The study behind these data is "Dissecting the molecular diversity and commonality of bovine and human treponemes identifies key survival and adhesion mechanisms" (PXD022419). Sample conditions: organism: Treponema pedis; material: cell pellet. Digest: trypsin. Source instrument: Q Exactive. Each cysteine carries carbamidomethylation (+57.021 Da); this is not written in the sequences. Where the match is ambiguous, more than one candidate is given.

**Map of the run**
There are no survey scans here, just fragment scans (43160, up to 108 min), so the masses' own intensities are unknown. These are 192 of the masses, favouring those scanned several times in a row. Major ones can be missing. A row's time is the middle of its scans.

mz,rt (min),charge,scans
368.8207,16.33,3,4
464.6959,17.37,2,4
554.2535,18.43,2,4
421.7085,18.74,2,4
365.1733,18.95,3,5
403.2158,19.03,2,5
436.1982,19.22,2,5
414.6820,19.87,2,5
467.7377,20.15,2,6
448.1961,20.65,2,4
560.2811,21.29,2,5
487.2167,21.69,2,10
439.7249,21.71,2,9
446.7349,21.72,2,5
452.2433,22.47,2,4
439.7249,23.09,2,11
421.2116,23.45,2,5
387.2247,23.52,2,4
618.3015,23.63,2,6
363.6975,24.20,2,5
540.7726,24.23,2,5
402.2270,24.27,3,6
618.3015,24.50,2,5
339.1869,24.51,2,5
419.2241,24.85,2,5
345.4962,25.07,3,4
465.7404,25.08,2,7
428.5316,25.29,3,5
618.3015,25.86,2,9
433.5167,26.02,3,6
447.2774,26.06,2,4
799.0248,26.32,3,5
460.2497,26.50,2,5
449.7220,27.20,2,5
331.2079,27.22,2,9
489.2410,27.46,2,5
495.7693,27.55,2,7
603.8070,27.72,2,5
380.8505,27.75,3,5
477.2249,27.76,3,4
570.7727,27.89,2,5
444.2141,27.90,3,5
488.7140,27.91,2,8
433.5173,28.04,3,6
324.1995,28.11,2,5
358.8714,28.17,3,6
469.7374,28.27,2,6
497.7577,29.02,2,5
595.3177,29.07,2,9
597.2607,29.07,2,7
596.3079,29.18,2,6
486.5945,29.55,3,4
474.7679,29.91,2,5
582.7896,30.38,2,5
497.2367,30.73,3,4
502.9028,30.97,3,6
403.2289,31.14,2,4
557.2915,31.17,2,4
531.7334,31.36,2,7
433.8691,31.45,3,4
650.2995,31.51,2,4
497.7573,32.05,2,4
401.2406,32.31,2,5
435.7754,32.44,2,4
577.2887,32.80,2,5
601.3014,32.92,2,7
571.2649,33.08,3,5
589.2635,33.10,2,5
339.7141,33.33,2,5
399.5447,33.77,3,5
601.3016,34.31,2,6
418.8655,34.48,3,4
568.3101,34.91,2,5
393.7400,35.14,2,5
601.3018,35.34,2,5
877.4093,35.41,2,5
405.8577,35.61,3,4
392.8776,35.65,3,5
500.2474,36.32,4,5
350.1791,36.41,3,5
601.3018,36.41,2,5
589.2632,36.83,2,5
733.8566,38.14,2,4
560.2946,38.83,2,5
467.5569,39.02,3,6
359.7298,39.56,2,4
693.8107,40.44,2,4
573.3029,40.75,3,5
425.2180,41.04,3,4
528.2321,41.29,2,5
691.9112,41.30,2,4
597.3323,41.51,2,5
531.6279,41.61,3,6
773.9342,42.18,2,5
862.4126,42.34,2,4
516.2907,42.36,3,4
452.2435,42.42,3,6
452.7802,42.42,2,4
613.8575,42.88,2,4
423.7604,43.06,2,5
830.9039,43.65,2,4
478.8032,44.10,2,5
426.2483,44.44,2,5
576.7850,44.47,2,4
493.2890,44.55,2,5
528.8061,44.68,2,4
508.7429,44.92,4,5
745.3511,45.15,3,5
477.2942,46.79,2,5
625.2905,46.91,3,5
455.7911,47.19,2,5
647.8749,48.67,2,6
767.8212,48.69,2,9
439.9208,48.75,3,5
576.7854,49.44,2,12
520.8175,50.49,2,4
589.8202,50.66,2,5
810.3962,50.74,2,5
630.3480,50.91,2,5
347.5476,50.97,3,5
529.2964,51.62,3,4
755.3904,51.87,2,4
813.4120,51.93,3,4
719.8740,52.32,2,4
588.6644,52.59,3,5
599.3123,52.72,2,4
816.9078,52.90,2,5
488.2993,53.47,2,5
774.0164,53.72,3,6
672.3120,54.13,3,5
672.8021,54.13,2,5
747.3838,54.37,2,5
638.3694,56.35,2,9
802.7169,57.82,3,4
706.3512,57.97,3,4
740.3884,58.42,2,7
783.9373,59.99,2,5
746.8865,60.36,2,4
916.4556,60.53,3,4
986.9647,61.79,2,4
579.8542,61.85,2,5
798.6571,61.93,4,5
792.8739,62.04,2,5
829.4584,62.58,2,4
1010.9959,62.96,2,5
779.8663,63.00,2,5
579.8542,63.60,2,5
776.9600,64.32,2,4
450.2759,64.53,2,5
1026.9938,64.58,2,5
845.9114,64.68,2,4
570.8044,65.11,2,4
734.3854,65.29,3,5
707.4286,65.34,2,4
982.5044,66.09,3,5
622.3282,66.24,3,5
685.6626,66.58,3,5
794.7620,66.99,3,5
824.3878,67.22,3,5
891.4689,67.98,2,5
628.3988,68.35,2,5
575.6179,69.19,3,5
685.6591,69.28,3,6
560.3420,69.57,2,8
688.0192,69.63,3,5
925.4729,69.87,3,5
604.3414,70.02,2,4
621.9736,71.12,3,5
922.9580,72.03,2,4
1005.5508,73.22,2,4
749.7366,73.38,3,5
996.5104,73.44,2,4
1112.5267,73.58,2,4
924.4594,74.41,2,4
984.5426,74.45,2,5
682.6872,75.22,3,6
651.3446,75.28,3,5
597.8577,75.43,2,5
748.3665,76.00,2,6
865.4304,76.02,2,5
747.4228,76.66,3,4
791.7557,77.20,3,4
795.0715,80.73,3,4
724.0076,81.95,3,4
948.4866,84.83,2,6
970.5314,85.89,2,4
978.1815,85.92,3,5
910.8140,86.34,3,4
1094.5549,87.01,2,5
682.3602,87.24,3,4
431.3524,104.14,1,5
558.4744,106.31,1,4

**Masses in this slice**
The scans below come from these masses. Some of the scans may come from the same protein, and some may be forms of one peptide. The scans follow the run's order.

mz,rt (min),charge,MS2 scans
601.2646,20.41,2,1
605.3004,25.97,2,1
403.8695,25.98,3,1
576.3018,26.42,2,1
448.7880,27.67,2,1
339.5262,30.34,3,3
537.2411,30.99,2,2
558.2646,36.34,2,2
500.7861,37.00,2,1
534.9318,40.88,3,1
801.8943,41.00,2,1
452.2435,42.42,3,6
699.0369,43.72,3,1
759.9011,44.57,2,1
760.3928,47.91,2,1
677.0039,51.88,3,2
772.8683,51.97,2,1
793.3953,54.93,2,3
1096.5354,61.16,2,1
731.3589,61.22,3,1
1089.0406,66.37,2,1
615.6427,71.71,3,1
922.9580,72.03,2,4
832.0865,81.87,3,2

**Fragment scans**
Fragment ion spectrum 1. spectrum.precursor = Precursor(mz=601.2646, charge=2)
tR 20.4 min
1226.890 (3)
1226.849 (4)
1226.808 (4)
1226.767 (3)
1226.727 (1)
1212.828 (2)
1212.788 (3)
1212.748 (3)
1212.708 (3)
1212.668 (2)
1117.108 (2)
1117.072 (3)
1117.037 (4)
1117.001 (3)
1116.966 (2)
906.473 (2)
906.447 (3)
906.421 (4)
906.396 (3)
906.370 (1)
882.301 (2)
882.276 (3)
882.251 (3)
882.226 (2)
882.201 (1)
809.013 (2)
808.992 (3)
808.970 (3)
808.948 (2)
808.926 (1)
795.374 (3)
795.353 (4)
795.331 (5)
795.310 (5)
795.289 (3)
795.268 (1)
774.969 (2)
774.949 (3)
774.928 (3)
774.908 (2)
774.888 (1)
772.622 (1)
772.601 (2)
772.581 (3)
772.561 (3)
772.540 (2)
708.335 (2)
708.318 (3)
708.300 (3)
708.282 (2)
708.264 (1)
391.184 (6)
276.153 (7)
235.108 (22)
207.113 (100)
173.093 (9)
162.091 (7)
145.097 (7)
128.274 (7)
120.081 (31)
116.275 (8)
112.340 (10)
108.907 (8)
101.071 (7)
Proposed sequence: SFTASTSEDEK (confidence 95%)
From: prolyl oligopeptidase (TPE_0822, S5ZYW0, Treponema pedis)
Explained peaks: {"Imm-F": 120.081, "internal TA-CO": 145.097, "internal TA": 173.093, "a2+": 207.113, "b2+": 235.108, "y2+": 276.153, "y3+": 391.184, "y6+": 708.300, "y7+": 795.331}

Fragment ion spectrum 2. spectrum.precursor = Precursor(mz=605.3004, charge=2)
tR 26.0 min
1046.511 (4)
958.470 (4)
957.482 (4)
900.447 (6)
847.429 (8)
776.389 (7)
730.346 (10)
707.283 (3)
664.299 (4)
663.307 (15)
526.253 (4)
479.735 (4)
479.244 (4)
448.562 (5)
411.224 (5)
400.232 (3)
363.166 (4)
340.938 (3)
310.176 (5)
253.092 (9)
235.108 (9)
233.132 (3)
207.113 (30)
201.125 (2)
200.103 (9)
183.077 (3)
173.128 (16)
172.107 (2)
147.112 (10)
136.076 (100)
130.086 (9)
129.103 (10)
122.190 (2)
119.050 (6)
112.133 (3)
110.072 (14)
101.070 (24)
Proposed sequence: YAQALHDTYK (confidence 99%)
From: prolyl oligopeptidase (TPE_0822, S5ZYW0, Treponema pedis)
Explained peaks: {"Imm-Q": 101.070, "Imm-H": 110.072, "y1-H2O+": 129.103, "y1-NH3+": 130.086, "Imm-Y": 136.076, "y1+": 147.112, "internal AQ-CO": 172.107, "internal AQ": 200.103, "a2+": 207.113, "b2+": 235.108, "internal HD": 253.092, "y2+": 310.176, "b3+": 363.166, "y3+": 411.224, "y8-H2O++": 479.244, "y8-NH3++": 479.735, "y4+": 526.253, "y5+": 663.307, "y6+": 776.389, "y7+": 847.429, "y8-H2O+": 957.482, "y8-NH3+": 958.470, "y9+": 1046.511}

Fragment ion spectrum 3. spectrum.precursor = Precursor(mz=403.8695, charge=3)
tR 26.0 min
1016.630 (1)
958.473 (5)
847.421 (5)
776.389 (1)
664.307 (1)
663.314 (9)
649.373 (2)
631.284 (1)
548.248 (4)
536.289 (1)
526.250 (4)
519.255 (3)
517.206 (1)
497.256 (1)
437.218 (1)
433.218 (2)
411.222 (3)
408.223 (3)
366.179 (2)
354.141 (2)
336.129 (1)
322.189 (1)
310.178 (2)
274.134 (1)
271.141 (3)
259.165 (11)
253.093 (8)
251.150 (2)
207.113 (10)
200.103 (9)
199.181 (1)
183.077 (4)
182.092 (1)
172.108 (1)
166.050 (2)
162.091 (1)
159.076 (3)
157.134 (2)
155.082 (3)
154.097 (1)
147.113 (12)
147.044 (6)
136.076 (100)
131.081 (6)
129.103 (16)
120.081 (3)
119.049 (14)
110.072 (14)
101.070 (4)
The same neutral mass as scan 2, at another charge and at about the same time. Shared peaks include scan 2's y1+, y2+, y3+, y4+, y5+, y6+ and y7+.
Proposed sequence: YAQALHDTYK (confidence 99%)
From: prolyl oligopeptidase (TPE_0822, S5ZYW0, Treponema pedis)
Explained peaks: {"Imm-Q": 101.070, "Imm-H": 110.072, "y1-H2O+": 129.103, "Imm-Y": 136.076, "y1+": 147.113, "internal AQ-CO": 172.108, "internal AQ": 200.103, "a2+": 207.113, "internal LH": 251.150, "internal HD": 253.093, "internal AQA": 271.141, "y2+": 310.178, "internal ALH": 322.189, "internal HDT-H2O": 336.129, "internal HDT": 354.141, "internal LHD": 366.179, "y3+": 411.222, "internal HDTY": 517.206, "y4+": 526.250, "y5+": 663.314, "y6+": 776.389, "y7+": 847.421, "y8-NH3+": 958.473}

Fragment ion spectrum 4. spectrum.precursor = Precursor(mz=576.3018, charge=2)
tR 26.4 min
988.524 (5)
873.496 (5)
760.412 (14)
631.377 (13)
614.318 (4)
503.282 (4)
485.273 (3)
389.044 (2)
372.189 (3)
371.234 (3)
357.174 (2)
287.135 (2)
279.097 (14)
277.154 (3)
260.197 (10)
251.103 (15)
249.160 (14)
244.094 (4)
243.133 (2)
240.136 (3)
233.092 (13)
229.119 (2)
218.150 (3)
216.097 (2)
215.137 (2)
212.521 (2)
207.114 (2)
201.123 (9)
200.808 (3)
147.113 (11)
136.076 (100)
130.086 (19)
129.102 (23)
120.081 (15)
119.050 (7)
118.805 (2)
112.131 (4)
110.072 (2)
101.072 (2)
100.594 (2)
Proposed sequence: YDIEKNELK (confidence 99%)
From: prolyl oligopeptidase (TPE_0822, S5ZYW0, Treponema pedis)
Explained peaks: {"y1-H2O+": 129.102, "y1-NH3+": 130.086, "Imm-Y": 136.076, "y1+": 147.113, "internal DI-CO": 201.123, "internal IE-CO": 215.137, "internal NE-CO": 216.097, "internal DI": 229.119, "internal IE": 243.133, "internal NE": 244.094, "a2+": 251.103, "y2+": 260.197, "b2+": 279.097, "internal NEL": 357.174, "y3-H2O+": 371.234, "internal EKN": 372.189, "y4-H2O+": 485.273, "y4+": 503.282, "y5+": 631.377, "y6+": 760.412, "y7+": 873.496, "y8+": 988.524}

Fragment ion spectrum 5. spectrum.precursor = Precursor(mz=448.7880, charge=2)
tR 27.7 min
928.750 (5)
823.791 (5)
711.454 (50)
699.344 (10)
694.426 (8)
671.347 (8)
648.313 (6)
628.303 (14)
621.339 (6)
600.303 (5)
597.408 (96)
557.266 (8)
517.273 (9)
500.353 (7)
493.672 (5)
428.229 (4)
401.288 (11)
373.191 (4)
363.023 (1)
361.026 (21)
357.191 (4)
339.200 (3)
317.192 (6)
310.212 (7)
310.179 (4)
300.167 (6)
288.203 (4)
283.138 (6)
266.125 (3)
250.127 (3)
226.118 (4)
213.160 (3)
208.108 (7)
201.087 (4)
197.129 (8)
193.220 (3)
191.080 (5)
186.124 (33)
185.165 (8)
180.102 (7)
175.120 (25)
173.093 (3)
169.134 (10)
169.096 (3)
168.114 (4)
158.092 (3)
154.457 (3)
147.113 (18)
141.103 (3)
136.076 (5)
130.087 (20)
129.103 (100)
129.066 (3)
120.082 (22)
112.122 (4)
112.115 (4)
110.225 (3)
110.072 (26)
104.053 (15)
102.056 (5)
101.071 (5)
Proposed sequence: GKNPVLIR (confidence 99%)
From: prolyl oligopeptidase (TPE_0822, S5ZYW0, Treponema pedis)
Explained peaks: {"y1-NH3+": 158.092, "b2-H2O+": 168.114, "b2-NH3+": 169.096, "y1+": 175.120, "b2+": 186.124, "b3-NH3+": 283.138, "y2+": 288.203, "b3+": 300.167, "internal PVL": 310.212, "y3+": 401.288, "y4+": 500.353, "y5+": 597.408, "y6-NH3+": 694.426, "y6+": 711.454}
Probable second peptide in the scan: RAEAEAAMAEAAR/3 at m/z 449.56, with y3+ 317.192, b3+ 357.191, y5+ 517.273, b5+ 557.266, b6+ 628.303, y6+ 648.313, b7+ 699.344

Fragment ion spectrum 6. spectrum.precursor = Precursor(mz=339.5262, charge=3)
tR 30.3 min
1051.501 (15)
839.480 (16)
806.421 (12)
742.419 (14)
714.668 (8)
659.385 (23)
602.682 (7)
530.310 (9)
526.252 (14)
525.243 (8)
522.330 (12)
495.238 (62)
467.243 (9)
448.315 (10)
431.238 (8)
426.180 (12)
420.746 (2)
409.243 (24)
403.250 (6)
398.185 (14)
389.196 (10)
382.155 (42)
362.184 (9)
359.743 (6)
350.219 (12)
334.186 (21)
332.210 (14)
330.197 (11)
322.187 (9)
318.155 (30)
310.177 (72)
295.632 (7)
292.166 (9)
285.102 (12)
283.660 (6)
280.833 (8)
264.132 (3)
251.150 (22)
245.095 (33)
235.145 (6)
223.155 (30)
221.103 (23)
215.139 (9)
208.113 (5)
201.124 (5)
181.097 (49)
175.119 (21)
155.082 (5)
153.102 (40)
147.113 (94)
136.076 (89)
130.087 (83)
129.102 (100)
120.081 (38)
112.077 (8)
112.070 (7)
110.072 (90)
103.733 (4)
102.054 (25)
Proposed sequence: IPM[Oxidation]HIVYK (confidence 99%)
From: prolyl oligopeptidase (TPE_0822, S5ZYW0, Treponema pedis)
Explained peaks: {"Imm-H": 110.072, "y1-H2O+": 129.102, "y1-NH3+": 130.087, "Imm-Y": 136.076, "y1+": 147.113, "internal HI-CO": 223.155, "internal PM[Oxidation]": 245.095, "internal HI": 251.150, "internal M[Oxidation]H": 285.102, "y2-H2O+": 292.166, "y2+": 310.177, "y5++": 330.197, "internal HIV": 350.219, "internal PM[Oxidation]H": 382.155, "internal M[Oxidation]HI": 398.185, "y3+": 409.243, "b4-CH4SO+": 431.238, "a4+": 467.243, "b4+": 495.238, "y4+": 522.330, "y5+": 659.385, "y6+": 806.421, "y7-CH4SO+": 839.480}

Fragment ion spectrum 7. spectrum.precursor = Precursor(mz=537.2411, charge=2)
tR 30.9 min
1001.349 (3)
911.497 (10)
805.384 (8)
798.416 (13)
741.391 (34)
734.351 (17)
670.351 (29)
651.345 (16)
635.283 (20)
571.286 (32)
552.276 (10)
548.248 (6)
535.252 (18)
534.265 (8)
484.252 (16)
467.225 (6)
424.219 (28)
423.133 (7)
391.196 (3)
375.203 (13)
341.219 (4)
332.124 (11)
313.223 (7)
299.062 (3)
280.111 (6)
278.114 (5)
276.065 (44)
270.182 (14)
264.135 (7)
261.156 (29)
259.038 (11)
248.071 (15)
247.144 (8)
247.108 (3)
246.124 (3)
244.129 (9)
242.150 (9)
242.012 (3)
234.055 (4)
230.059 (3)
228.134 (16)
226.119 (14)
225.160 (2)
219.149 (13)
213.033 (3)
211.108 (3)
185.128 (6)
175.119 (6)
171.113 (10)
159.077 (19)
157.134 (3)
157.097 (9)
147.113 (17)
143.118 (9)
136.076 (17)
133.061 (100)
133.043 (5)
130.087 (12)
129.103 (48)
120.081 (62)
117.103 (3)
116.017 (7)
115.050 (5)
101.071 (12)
Proposed sequence: DCFVQYNK (confidence 99%)
From: prolyl oligopeptidase (TPE_0822, S5ZYW0, Treponema pedis)
Explained peaks: {"Imm-Q": 101.071, "Imm-F": 120.081, "y1-H2O+": 129.103, "y1-NH3+": 130.087, "Imm-C(cam)": 133.043, "Imm-Y": 136.076, "y1+": 147.113, "y2-NH3+": 244.129, "a2+": 248.071, "y2+": 261.156, "b2+": 276.065, "internal FVQ": 375.203, "y6-NH3++": 391.196, "b3+": 423.133, "y3+": 424.219, "y4-H2O+": 534.265, "y4-NH3+": 535.252, "y4+": 552.276, "y5+": 651.345, "y6+": 798.416}

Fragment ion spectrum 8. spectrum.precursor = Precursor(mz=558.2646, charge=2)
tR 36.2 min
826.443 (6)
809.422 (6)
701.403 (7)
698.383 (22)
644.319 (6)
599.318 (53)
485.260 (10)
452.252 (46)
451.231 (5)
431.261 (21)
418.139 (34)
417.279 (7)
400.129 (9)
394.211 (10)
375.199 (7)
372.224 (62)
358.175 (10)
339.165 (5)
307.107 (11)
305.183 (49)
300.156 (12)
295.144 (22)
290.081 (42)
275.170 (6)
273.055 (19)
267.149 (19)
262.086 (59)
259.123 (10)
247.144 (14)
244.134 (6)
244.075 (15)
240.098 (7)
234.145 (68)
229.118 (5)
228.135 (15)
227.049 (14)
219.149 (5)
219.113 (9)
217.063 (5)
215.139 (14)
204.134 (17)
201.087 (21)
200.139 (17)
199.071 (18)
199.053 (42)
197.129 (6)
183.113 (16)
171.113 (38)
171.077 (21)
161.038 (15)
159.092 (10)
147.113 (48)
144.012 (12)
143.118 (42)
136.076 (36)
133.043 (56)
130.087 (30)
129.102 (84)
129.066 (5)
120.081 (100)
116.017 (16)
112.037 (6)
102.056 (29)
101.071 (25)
Proposed sequence: CEQVFFASK (confidence 99%)
From: prolyl oligopeptidase (TPE_0822, S5ZYW0, Treponema pedis)
Explained peaks: {"Imm-Q": 101.071, "Imm-E": 102.056, "Imm-F": 120.081, "y1-H2O+": 129.102, "y1-NH3+": 130.087, "a1+": 133.043, "y1+": 147.113, "internal QV-CO": 200.139, "internal FA": 219.113, "internal VF-CO": 219.149, "internal QV": 228.135, "y2+": 234.145, "internal VF": 247.144, "a2+": 262.086, "internal FF-CO": 267.149, "b2+": 290.081, "internal FF": 295.144, "y3+": 305.183, "internal VFF": 394.211, "b3-H2O+": 400.129, "b3+": 418.139, "y4+": 452.252, "y5+": 599.318, "y6+": 698.383, "y7-NH3+": 809.422, "y7+": 826.443}

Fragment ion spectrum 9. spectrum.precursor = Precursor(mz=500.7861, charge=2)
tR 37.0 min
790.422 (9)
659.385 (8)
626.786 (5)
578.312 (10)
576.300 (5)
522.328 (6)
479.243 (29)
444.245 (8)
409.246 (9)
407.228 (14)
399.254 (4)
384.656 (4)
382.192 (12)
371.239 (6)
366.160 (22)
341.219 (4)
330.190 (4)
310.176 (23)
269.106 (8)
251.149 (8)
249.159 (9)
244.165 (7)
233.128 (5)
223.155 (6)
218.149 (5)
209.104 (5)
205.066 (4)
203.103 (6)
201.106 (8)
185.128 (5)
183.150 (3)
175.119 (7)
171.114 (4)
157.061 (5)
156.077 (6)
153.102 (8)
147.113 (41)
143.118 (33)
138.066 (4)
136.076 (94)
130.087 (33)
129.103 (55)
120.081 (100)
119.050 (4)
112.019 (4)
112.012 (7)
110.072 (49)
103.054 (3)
Relative to scan 6, this peptide measures about 16.00 Da lighter. Shared peaks include scan 6's y1+, y2+, y3+, y4+ and y5+. Shifted by that mass: scan 6's b4+ to 479.243, y6+ to 790.422.
Proposed sequence: IPMHIVYK (confidence 99%)
From: prolyl oligopeptidase (TPE_0822, S5ZYW0, Treponema pedis)
Explained peaks: {"Imm-H": 110.072, "y1-H2O+": 129.103, "y1-NH3+": 130.087, "Imm-Y": 136.076, "y1+": 147.113, "a2+": 183.150, "internal HI-CO": 223.155, "internal HI": 251.149, "internal MH": 269.106, "y2+": 310.176, "internal PMH": 366.160, "internal MHI": 382.192, "y3+": 409.246, "y7++": 444.245, "b4+": 479.243, "y4+": 522.328, "internal PMHIV": 578.312, "y5+": 659.385, "y6+": 790.422}

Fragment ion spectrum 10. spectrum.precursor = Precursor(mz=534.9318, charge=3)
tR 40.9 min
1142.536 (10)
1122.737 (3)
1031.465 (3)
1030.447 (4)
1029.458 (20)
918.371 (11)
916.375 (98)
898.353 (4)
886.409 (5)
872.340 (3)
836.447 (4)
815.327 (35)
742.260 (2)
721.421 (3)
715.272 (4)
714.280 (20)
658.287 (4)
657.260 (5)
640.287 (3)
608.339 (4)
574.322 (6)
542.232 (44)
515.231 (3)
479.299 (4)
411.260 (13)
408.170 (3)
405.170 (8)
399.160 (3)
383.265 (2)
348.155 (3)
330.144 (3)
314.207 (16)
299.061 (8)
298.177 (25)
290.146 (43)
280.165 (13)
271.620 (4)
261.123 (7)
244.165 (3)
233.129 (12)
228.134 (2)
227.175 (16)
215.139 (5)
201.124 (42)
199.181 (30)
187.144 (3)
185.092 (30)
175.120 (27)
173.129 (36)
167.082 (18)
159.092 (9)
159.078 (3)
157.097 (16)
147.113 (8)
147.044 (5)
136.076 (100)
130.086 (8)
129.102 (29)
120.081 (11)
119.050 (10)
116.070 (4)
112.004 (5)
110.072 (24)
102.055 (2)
Proposed sequence: YPSILITTGDHDDR (confidence 99%)
From: prolyl oligopeptidase (TPE_0822, S5ZYW0, Treponema pedis)
Explained peaks: {"Imm-H": 110.072, "Imm-Y": 136.076, "internal PS-CO": 157.097, "internal TG": 159.078, "internal PS-H2O": 167.082, "internal SI-CO": 173.129, "y1+": 175.120, "internal PS": 185.092, "internal IT-CO": 187.144, "internal IL-CO": 199.181, "internal SI": 201.124, "internal IT": 215.139, "internal IL": 227.175, "a2+": 233.129, "b2+": 261.123, "y4++": 271.620, "internal PSI-H2O": 280.165, "y2+": 290.146, "internal PSI": 298.177, "internal SIL": 314.207, "b3-H2O+": 330.144, "b3+": 348.155, "y7-H2O++": 399.160, "y3+": 405.170, "y7++": 408.170, "internal PSIL": 411.260, "y9++": 515.231, "y4+": 542.232, "b5+": 574.322, "y5+": 657.260, "y6+": 714.280, "y7+": 815.327, "y8+": 916.375, "y9+": 1029.458, "y10+": 1142.536}

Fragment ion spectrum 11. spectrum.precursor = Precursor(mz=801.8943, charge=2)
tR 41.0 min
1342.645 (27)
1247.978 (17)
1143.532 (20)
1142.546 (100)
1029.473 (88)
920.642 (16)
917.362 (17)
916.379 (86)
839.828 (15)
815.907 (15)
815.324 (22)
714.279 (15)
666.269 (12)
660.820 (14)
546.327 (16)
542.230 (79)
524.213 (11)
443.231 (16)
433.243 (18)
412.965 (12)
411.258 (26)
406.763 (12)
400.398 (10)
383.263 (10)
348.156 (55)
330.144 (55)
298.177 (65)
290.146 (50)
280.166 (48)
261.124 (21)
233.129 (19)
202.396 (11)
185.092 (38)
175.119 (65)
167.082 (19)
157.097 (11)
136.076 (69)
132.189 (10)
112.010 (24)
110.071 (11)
The same neutral mass as scan 10, at another charge and at about the same time. The peaks in common include that scan's y1+, y2+, y4+, y6+, y7+, y8+, y9+ and y10+.
Proposed sequence: YPSILITTGDHDDR (confidence 99%)
From: prolyl oligopeptidase (TPE_0822, S5ZYW0, Treponema pedis)
Explained peaks: {"Imm-H": 110.071, "Imm-Y": 136.076, "internal PS-CO": 157.097, "internal PS-H2O": 167.082, "y1+": 175.119, "internal PS": 185.092, "a2+": 233.129, "b2+": 261.124, "internal PSI-H2O": 280.166, "y2+": 290.146, "internal PSI": 298.177, "b3-H2O+": 330.144, "b3+": 348.156, "internal PSIL": 411.258, "b4-H2O+": 443.231, "y4-H2O+": 524.213, "y4+": 542.230, "y6+": 714.279, "y7+": 815.324, "y8+": 916.379, "y9+": 1029.473, "y10+": 1142.546, "y12+": 1342.645}

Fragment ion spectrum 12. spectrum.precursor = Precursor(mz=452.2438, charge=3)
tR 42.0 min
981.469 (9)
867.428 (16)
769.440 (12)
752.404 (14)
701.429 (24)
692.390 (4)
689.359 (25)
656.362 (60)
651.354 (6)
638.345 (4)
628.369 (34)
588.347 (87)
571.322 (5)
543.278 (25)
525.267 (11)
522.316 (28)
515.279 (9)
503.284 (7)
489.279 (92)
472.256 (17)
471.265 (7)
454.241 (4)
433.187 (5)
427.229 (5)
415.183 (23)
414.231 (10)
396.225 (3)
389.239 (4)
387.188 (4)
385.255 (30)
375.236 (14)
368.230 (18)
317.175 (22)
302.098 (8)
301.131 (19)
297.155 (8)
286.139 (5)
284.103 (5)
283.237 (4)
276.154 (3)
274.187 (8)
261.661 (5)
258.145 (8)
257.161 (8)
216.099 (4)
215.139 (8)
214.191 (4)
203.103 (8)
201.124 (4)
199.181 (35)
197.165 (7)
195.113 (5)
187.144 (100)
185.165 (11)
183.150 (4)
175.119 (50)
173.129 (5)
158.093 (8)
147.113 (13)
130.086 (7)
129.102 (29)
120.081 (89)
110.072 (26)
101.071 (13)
Proposed sequence: LIFNDTEHPLR (confidence 99%)
From: prolyl oligopeptidase (TPE_0822, S5ZYW0, Treponema pedis)
Explained peaks: {"Imm-H": 110.072, "Imm-F": 120.081, "y1-NH3+": 158.093, "y1+": 175.119, "a2+": 199.181, "y4++": 261.661, "y5-H2O++": 317.175, "y3-NH3+": 368.230, "y3+": 385.255, "b4-NH3+": 471.265, "y4+": 522.316, "y5+": 651.354, "y6+": 752.404, "y7+": 867.428, "y8+": 981.469}

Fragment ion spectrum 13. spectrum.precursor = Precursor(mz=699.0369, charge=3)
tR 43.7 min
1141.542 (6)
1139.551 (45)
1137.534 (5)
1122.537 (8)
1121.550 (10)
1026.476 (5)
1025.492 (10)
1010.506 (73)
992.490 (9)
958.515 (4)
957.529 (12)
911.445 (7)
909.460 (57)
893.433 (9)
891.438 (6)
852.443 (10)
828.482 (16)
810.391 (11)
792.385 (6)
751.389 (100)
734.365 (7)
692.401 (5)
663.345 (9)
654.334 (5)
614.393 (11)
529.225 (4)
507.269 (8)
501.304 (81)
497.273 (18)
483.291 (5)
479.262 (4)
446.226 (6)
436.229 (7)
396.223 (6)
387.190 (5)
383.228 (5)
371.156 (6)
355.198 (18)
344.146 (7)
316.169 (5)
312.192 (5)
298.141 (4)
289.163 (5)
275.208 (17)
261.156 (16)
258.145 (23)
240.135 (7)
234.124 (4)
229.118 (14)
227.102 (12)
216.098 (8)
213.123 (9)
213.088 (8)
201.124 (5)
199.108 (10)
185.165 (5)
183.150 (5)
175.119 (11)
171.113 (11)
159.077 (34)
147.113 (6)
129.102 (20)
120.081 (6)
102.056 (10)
Proposed sequence: TPLANPSETNIEDVIPEKK (confidence 99%)
From: prolyl oligopeptidase (TPE_0822, S5ZYW0, Treponema pedis)
Explained peaks: {"Imm-E": 102.056, "y1-H2O+": 129.102, "y1+": 147.113, "a2+": 171.113, "b2+": 199.108, "internal TN": 216.098, "internal PE": 227.102, "y2+": 275.208, "b3+": 312.192, "internal EDV": 344.146, "internal PEK": 355.198, "b4+": 383.228, "internal PLAN": 396.223, "y8++": 479.262, "y4-H2O+": 483.291, "b5+": 497.273, "y4+": 501.304, "internal PSETN": 529.225, "y5+": 614.393, "b7-H2O+": 663.345, "y13++": 751.389, "b8-H2O+": 792.385, "b8+": 810.391, "y7+": 828.482, "b9-H2O+": 893.433, "b9+": 911.445, "y8+": 957.529, "b10+": 1025.492, "b11-NH3+": 1121.550}
Probable second peptide in the scan: SAVETGTPFAFNR/2 at m/z 698.85, with b2+ 159.077, y1+ 175.119, b3+ 258.145, y2+ 289.163, b4+ 387.190, y3+ 436.229, y4+ 507.269, y5+ 654.334, y7+ 852.443, y8+ 909.460, y9+ 1010.506, y10+ 1139.551

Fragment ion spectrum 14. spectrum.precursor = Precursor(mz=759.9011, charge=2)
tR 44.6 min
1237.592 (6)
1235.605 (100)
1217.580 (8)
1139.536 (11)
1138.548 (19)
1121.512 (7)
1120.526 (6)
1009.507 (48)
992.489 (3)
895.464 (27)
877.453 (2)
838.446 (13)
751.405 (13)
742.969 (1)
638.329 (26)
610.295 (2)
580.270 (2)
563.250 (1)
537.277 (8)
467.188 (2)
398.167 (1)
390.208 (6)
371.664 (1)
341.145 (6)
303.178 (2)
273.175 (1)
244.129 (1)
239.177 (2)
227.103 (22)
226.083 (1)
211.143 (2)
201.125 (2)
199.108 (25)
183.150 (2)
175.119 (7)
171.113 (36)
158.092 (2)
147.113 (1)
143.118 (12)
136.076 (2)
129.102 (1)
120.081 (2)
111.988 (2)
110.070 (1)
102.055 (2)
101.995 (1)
Proposed sequence: VALPENGSITFSGAR (confidence 99%)
From: prolyl oligopeptidase (TPE_0822, S5ZYW0, Treponema pedis)
Explained peaks: {"Imm-E": 102.055, "Imm-F": 120.081, "a2+": 143.118, "y1-NH3+": 158.092, "b2+": 171.113, "y1+": 175.119, "internal LP-CO": 183.150, "internal PE-CO": 199.108, "internal SI": 201.125, "internal LP": 211.143, "internal PE": 227.103, "y3+": 303.178, "internal PEN": 341.145, "y4+": 390.208, "internal PENG": 398.167, "y5+": 537.277, "y6+": 638.329, "y7+": 751.405, "y8+": 838.446, "y9-H2O+": 877.453, "y9+": 895.464, "y10-NH3+": 992.489, "y10+": 1009.507, "y11-H2O+": 1120.526, "y11-NH3+": 1121.512, "y11+": 1138.548, "y12-H2O+": 1217.580, "y12+": 1235.605}

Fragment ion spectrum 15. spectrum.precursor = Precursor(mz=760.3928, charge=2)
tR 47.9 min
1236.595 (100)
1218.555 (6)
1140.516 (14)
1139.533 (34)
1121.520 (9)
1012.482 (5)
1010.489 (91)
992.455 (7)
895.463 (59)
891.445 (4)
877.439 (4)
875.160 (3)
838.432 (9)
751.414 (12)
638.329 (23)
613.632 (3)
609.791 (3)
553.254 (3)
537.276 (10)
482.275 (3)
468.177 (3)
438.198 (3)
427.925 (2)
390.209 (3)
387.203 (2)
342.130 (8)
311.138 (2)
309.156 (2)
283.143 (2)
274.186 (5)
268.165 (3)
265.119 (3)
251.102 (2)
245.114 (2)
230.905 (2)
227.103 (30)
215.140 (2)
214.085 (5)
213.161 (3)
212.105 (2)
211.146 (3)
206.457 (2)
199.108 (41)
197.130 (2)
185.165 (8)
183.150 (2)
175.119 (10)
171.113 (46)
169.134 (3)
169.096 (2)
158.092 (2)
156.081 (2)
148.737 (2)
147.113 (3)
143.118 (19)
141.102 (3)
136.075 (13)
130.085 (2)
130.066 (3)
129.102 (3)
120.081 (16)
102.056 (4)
Relative to scan 14, the neutral mass is about 0.98 Da heavier. Shared peaks include that scan's b2+, y1+, y4+, y5+, y6+, y7+ and y9+. Moved by the same mass: scan 14's y10+ to 1010.489, y11+ to 1139.533, y12+ to 1236.595.
Proposed sequence: VALPEN[Deamidated]GSITFSGAR (confidence 99%)
From: prolyl oligopeptidase (TPE_0822, S5ZYW0, Treponema pedis)
Explained peaks: {"Imm-E": 102.056, "Imm-F": 120.081, "a2+": 143.118, "y1-NH3+": 158.092, "b2+": 171.113, "y1+": 175.119, "internal LP-CO": 183.150, "internal IT-H2O": 197.130, "internal PE-CO": 199.108, "internal LP": 211.146, "internal IT": 215.140, "internal PE": 227.103, "internal PEN[Deamidated]": 342.130, "y4+": 390.209, "y5+": 537.276, "y12-H2O++": 609.791, "y6+": 638.329, "y7+": 751.414, "y9+": 895.463, "y10+": 1010.489, "y11-H2O+": 1121.520, "y11+": 1139.533, "y12+": 1236.595}

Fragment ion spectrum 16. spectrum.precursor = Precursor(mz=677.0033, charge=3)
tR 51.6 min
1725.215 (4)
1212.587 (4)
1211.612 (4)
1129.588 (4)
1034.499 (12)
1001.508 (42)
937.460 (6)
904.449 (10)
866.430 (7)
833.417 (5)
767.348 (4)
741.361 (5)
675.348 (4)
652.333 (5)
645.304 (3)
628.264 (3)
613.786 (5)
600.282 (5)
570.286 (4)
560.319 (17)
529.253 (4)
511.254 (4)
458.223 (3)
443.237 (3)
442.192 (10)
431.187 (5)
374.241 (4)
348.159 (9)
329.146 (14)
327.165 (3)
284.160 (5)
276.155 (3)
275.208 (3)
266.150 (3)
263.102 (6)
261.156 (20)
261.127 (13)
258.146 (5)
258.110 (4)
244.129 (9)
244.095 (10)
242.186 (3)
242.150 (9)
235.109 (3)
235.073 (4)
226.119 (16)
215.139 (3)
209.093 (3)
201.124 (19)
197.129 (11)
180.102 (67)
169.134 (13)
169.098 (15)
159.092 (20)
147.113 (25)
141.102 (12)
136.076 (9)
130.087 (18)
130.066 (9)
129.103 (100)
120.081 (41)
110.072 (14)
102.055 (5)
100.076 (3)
Proposed sequence: NELKDFFTPAVDFDDKK (confidence 98%)
From: prolyl oligopeptidase (TPE_0822, S5ZYW0, Treponema pedis)
Explained peaks: {"Imm-E": 102.055, "Imm-F": 120.081, "y1-H2O+": 129.103, "y1-NH3+": 130.087, "y1+": 147.113, "b2+": 244.095, "y4-H2O++": 244.129, "y2+": 275.208, "y5+": 652.333, "y6+": 767.348, "y7+": 866.430, "y8+": 937.460, "y9+": 1034.499}

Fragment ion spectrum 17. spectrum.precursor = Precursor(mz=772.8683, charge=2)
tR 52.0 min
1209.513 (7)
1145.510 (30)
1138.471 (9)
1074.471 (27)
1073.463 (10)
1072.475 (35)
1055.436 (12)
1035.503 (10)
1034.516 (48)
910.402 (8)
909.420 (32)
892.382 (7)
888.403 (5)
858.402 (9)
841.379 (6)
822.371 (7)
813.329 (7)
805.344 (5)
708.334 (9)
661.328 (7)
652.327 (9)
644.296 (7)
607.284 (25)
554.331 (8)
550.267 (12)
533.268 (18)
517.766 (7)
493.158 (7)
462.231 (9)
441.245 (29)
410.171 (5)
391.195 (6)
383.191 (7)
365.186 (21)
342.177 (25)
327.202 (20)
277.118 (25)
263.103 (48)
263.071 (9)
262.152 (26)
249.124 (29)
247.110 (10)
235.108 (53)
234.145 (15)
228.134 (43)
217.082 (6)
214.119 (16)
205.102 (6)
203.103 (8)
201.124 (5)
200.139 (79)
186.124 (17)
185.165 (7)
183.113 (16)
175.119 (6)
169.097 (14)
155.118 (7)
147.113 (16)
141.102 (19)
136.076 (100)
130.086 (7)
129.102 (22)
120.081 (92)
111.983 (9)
Against scan 16, the neutral mass is about 484.27 Da lighter. Shared peaks include that scan's y1+, y5+ and y9+.
Proposed sequence: DFFTPAVDFDDKK (confidence 90%)
From: prolyl oligopeptidase (TPE_0822, S5ZYW0, Treponema pedis)
Explained peaks: {"Imm-F": 120.081, "y1-H2O+": 129.102, "y1-NH3+": 130.086, "y1+": 147.113, "a2+": 235.108, "b2+": 263.103, "internal PAVD": 383.191, "b3+": 410.171, "internal DFDD": 493.158, "y9++": 517.766, "y5+": 652.327, "y9+": 1034.516}
Probable second peptide in the scan: NINVLVM[Oxidation]DTEVYSNTGGQMSK/3 at m/z 772.70, with b2+ 228.134, y2+ 234.145, b3+ 342.177, y3+ 365.186, b4+ 441.245, y5+ 550.267, b5+ 554.331, y6+ 607.284, y7+ 708.334, y10+ 1072.475

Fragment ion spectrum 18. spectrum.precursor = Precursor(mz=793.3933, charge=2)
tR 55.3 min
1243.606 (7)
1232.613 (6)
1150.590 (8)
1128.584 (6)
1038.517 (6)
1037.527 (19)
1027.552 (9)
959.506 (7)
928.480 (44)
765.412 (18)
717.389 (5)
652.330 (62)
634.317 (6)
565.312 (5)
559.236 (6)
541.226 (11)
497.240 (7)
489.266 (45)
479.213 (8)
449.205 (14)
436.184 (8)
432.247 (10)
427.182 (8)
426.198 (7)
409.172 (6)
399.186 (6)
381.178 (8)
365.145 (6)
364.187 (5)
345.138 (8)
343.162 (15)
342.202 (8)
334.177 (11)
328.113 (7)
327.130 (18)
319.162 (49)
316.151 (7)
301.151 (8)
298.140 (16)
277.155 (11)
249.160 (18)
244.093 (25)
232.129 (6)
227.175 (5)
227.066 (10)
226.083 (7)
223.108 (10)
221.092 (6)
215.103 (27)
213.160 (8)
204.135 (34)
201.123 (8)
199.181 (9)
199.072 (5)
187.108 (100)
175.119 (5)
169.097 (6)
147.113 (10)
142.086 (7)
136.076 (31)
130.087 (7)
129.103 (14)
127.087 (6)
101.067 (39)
Proposed sequence: DVQDTVYIYGIDGK (confidence 99%)
From: prolyl oligopeptidase (TPE_0822, S5ZYW0, Treponema pedis)
Explained peaks: {"y1-H2O+": 129.103, "y1-NH3+": 130.087, "Imm-Y": 136.076, "y1+": 147.113, "a2+": 187.108, "internal TV": 201.123, "y2+": 204.135, "b2+": 215.103, "internal YG": 221.092, "internal QD": 244.093, "internal YI-CO": 249.160, "internal YI": 277.155, "internal DTV-H2O": 298.140, "y3-H2O+": 301.151, "internal DTV": 316.151, "y3+": 319.162, "internal QDT-H2O": 327.130, "internal IYG": 334.177, "b3+": 343.162, "internal QDT": 345.138, "internal TVY": 364.187, "y4+": 432.247, "internal YGID": 449.205, "internal DTVY": 479.213, "y5+": 489.266, "internal YIYG": 497.240, "b5-H2O+": 541.226, "b5+": 559.236, "y6-H2O+": 634.317, "y6+": 652.330, "y7+": 765.412, "y8+": 928.480, "y9+": 1027.552, "y10+": 1128.584}
Probable second peptide in the scan: SYNAICALQGLGYR/2 at m/z 793.40, with y1+ 175.119, b3+ 365.145, b4+ 436.184, y5+ 565.312, y9+ 1037.527

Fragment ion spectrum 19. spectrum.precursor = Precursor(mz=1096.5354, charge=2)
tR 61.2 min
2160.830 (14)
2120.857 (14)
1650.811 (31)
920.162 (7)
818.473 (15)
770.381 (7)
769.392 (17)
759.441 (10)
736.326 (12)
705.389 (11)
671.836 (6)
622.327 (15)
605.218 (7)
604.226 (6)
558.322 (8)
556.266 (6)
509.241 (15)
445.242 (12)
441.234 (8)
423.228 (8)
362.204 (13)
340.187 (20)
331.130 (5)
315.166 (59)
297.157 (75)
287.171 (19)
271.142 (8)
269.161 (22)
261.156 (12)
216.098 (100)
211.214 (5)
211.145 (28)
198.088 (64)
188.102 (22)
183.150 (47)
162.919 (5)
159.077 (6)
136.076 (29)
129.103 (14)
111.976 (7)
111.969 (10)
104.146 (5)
Proposed sequence: NTVYPIETDGGYLFLM[Oxidation]TNK (confidence 90%)
From: prolyl oligopeptidase (TPE_0822, S5ZYW0, Treponema pedis)
Explained peaks: {"y1-H2O+": 129.103, "Imm-Y": 136.076, "internal PI-CO": 183.150, "a2+": 188.102, "b2-H2O+": 198.088, "internal PI": 211.145, "b2+": 216.098, "y2+": 261.156, "a3+": 287.171, "b3-H2O+": 297.157, "b3+": 315.166, "internal PIE": 340.187, "y3+": 362.204, "internal PIET": 441.234, "y4-CH4SO+": 445.242, "y4+": 509.241, "y5-CH4SO+": 558.322, "y5+": 622.327, "y6-CH4SO+": 705.389, "y6+": 769.392, "y7-CH4SO+": 818.473}

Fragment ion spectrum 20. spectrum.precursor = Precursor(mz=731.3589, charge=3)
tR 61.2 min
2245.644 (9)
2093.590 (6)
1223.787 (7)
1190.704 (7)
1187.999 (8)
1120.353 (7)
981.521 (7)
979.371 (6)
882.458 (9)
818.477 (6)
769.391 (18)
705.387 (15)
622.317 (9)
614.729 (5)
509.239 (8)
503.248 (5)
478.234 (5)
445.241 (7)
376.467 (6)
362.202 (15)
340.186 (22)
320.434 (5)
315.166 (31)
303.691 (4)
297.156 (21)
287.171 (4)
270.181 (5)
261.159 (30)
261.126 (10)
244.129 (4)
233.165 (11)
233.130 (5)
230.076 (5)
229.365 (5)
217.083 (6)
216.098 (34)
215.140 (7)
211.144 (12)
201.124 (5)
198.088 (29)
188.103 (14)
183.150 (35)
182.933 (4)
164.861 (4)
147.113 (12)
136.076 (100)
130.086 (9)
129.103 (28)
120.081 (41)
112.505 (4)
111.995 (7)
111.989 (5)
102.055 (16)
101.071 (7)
The same neutral mass as scan 19, at another charge and at about the same time. The peaks in common include that scan's b2+, b3+, y2+, y3+, y4+, y5+ and y6+.
Proposed sequence: NTVYPIETDGGYLFLM[Oxidation]TNK (confidence 99%)
From: prolyl oligopeptidase (TPE_0822, S5ZYW0, Treponema pedis)
Explained peaks: {"Imm-E": 102.055, "Imm-F": 120.081, "y1-H2O+": 129.103, "y1-NH3+": 130.086, "Imm-Y": 136.076, "y1+": 147.113, "internal PI-CO": 183.150, "a2+": 188.103, "b2-H2O+": 198.088, "internal TV": 201.124, "internal PI": 211.144, "b2+": 216.098, "internal TD": 217.083, "internal DGG": 230.076, "internal LM[Oxidation]-CO": 233.130, "y2-NH3+": 244.129, "internal LM[Oxidation]": 261.126, "y2+": 261.159, "a3+": 287.171, "b3-H2O+": 297.156, "b3+": 315.166, "internal PIE": 340.186, "y3+": 362.202, "y4-CH4SO+": 445.241, "b4+": 478.234, "internal YPIE": 503.248, "y4+": 509.239, "y5+": 622.317, "y6+": 769.391, "y7-CH4SO+": 818.477}

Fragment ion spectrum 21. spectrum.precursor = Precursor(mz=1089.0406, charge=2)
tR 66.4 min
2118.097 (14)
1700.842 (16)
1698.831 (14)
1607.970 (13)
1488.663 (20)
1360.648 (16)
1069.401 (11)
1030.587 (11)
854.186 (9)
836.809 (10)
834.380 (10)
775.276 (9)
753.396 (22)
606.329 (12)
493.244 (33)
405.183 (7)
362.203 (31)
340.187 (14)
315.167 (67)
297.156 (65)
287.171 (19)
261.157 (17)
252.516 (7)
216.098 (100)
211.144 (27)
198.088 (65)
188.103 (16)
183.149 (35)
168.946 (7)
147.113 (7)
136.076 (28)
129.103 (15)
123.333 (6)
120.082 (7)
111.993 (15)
Proposed sequence: NTVYPIETDGGYLFLMTNK picked at isotope +1 (confidence 99%)
From: prolyl oligopeptidase (TPE_0822, S5ZYW0, Treponema pedis)
Explained peaks: {"Imm-F": 120.082, "y1-H2O+": 129.103, "Imm-Y": 136.076, "y1+": 147.113, "internal PI-CO": 183.149, "a2+": 188.103, "b2-H2O+": 198.088, "internal PI": 211.144, "b2+": 216.098, "y2+": 261.157, "a3+": 287.171, "b3-H2O+": 297.156, "b3+": 315.167, "internal PIE": 340.187, "y3+": 362.203, "y4+": 493.244, "y5+": 606.329, "y6+": 753.396, "y15+": 1698.831}

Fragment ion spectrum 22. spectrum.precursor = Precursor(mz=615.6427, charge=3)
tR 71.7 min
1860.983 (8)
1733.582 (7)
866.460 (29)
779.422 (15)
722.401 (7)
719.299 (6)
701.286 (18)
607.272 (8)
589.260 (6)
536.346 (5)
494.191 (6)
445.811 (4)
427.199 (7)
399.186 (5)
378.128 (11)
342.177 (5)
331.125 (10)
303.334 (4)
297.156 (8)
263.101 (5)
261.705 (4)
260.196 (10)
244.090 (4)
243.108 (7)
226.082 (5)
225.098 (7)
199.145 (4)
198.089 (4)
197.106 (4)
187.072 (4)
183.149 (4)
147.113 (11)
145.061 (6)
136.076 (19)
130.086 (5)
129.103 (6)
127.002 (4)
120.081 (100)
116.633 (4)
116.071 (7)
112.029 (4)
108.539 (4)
Proposed sequence: QNVFDDFISGGEYLIK (confidence 99%)
From: prolyl oligopeptidase (TPE_0822, S5ZYW0, Treponema pedis)
Explained peaks: {"Imm-F": 120.081, "y1-H2O+": 129.103, "y1-NH3+": 130.086, "Imm-Y": 136.076, "internal SG": 145.061, "y1+": 147.113, "internal GE": 187.072, "b2-H2O+": 225.098, "b2-NH3+": 226.082, "b2+": 243.108, "internal GGE": 244.090, "y2+": 260.196, "internal FD": 263.101, "internal SGGE": 331.125, "b3+": 342.177, "internal FDD": 378.128, "y4+": 536.346, "b6-H2O+": 701.286, "b6+": 719.299, "y6+": 722.401, "y7+": 779.422, "y8+": 866.460}

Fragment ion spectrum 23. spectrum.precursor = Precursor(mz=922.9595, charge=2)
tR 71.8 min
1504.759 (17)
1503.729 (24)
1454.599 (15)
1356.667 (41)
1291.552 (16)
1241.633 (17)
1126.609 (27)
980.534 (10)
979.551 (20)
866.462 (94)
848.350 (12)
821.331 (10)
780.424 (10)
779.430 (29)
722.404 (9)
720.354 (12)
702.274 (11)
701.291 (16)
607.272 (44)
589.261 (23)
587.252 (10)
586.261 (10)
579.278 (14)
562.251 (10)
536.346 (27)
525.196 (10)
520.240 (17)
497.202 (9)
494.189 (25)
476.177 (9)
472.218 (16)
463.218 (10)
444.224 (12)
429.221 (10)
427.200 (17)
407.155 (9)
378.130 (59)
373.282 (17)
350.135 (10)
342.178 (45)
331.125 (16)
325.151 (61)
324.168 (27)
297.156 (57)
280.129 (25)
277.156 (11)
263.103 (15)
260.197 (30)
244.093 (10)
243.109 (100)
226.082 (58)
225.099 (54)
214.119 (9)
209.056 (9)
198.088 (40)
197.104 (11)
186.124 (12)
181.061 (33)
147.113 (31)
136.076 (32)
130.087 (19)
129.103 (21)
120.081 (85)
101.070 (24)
The same neutral mass as scan 22, at another charge and at about the same time. The peaks in common include that scan's b2+, b3+, y1+, y2+, y4+, y6+, y7+ and y8+.
Proposed sequence: QNVFDDFISGGEYLIK (confidence 99%)
From: prolyl oligopeptidase (TPE_0822, S5ZYW0, Treponema pedis)
Explained peaks: {"a1+": 101.070, "Imm-F": 120.081, "y1-H2O+": 129.103, "y1-NH3+": 130.087, "Imm-Y": 136.076, "y1+": 147.113, "internal NV-CO": 186.124, "internal NV": 214.119, "b2-H2O+": 225.099, "b2-NH3+": 226.082, "b2+": 243.109, "internal GGE": 244.093, "y2+": 260.197, "internal FD": 263.103, "internal YL": 277.156, "b3-H2O+": 324.168, "b3-NH3+": 325.151, "internal SGGE": 331.125, "b3+": 342.178, "internal GEY": 350.135, "y3+": 373.282, "internal FDD": 378.130, "internal GGEY": 407.155, "internal DFIS": 463.218, "b4-NH3+": 472.218, "internal FDDF": 525.196, "y4+": 536.346, "b5-H2O+": 586.261, "b5-NH3+": 587.252, "b6-H2O+": 701.291, "b6-NH3+": 702.274, "y6+": 722.404, "y7+": 779.430, "b7-H2O+": 848.350, "y8+": 866.462, "y9+": 979.551, "y10+": 1126.609, "y11+": 1241.633, "b12-H2O+": 1291.552, "y12+": 1356.667, "y13+": 1503.729}

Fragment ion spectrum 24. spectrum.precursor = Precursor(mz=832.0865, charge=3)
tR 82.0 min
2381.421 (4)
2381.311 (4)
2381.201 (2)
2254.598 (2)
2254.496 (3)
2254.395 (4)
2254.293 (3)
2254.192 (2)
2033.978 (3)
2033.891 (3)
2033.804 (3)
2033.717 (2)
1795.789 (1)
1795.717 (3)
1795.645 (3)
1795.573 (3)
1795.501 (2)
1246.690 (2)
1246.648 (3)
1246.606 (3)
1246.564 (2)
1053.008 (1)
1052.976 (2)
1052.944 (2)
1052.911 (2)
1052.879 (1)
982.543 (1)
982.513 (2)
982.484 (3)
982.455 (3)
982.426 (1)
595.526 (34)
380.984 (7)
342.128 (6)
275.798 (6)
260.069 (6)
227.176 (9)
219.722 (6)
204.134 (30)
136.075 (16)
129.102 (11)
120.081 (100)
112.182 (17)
Proposed sequence: IIEETADIFSFVFYQTGTDIKG (confidence 50%)
From: prolyl oligopeptidase (TPE_0822, S5ZYW0, Treponema pedis), if the peptide is right
Explained peaks: {"Imm-F": 120.081, "Imm-Y": 136.075, "y2+": 204.134, "b2+": 227.176, "y9+": 982.484, "y21+": 2381.201}

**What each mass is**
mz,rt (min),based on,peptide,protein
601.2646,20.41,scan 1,SFTASTSEDEK,prolyl oligopeptidase (S5ZYW0)
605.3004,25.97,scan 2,YAQALHDTYK,prolyl oligopeptidase (S5ZYW0)
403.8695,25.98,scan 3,YAQALHDTYK,prolyl oligopeptidase (S5ZYW0)
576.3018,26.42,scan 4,YDIEKNELK,prolyl oligopeptidase (S5ZYW0)
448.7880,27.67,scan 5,GKNPVLIR,prolyl oligopeptidase (S5ZYW0)
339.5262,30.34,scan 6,IPM[Oxidation]HIVYK,prolyl oligopeptidase (S5ZYW0)
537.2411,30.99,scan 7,DCFVQYNK,prolyl oligopeptidase (S5ZYW0)
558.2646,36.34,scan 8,CEQVFFASK,prolyl oligopeptidase (S5ZYW0)
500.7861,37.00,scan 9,IPMHIVYK,prolyl oligopeptidase (S5ZYW0)
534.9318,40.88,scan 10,YPSILITTGDHDDR,prolyl oligopeptidase (S5ZYW0)
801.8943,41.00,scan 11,YPSILITTGDHDDR,prolyl oligopeptidase (S5ZYW0)
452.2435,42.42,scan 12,LIFNDTEHPLR,prolyl oligopeptidase (S5ZYW0)
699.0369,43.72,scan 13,TPLANPSETNIEDVIPEKK,prolyl oligopeptidase (S5ZYW0)
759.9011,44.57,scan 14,VALPENGSITFSGAR,prolyl oligopeptidase (S5ZYW0)
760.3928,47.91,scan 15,VALPEN[Deamidated]GSITFSGAR,prolyl oligopeptidase (S5ZYW0)
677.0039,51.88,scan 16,NELKDFFTPAVDFDDKK,prolyl oligopeptidase (S5ZYW0)
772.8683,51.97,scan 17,DFFTPAVDFDDKK,prolyl oligopeptidase (S5ZYW0)
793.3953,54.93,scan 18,DVQDTVYIYGIDGK,prolyl oligopeptidase (S5ZYW0)
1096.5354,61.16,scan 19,NTVYPIETDGGYLFLM[Oxidation]TNK,prolyl oligopeptidase (S5ZYW0)
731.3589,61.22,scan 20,NTVYPIETDGGYLFLM[Oxidation]TNK,prolyl oligopeptidase (S5ZYW0)
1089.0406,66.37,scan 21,NTVYPIETDGGYLFLMTNK picked at isotope +1,prolyl oligopeptidase (S5ZYW0)
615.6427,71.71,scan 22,QNVFDDFISGGEYLIK,prolyl oligopeptidase (S5ZYW0)
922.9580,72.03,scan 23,QNVFDDFISGGEYLIK,prolyl oligopeptidase (S5ZYW0)
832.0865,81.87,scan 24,IIEETADIFSFVFYQTGTDIKG (uncertain),"prolyl oligopeptidase (S5ZYW0), if the peptide is right"

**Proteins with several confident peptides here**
- Scans 1, 2, 3, 4, 5, 6, 7, 8, 9, 10, 11, 12, 13, 14, 15, 16, 17, 18, 19, 20, 21, 22 and 23: 16 peptides of prolyl oligopeptidase (TPE_0822, S5ZYW0, Treponema pedis). These scans cover residues 216-237, 267-274, 278-296, 306-324, 344-357, 362-376, 398-419, 422-430, 435-442, 508-523, 611-624 and 633-650 of its 687 residues. Scan 24 may belong here too.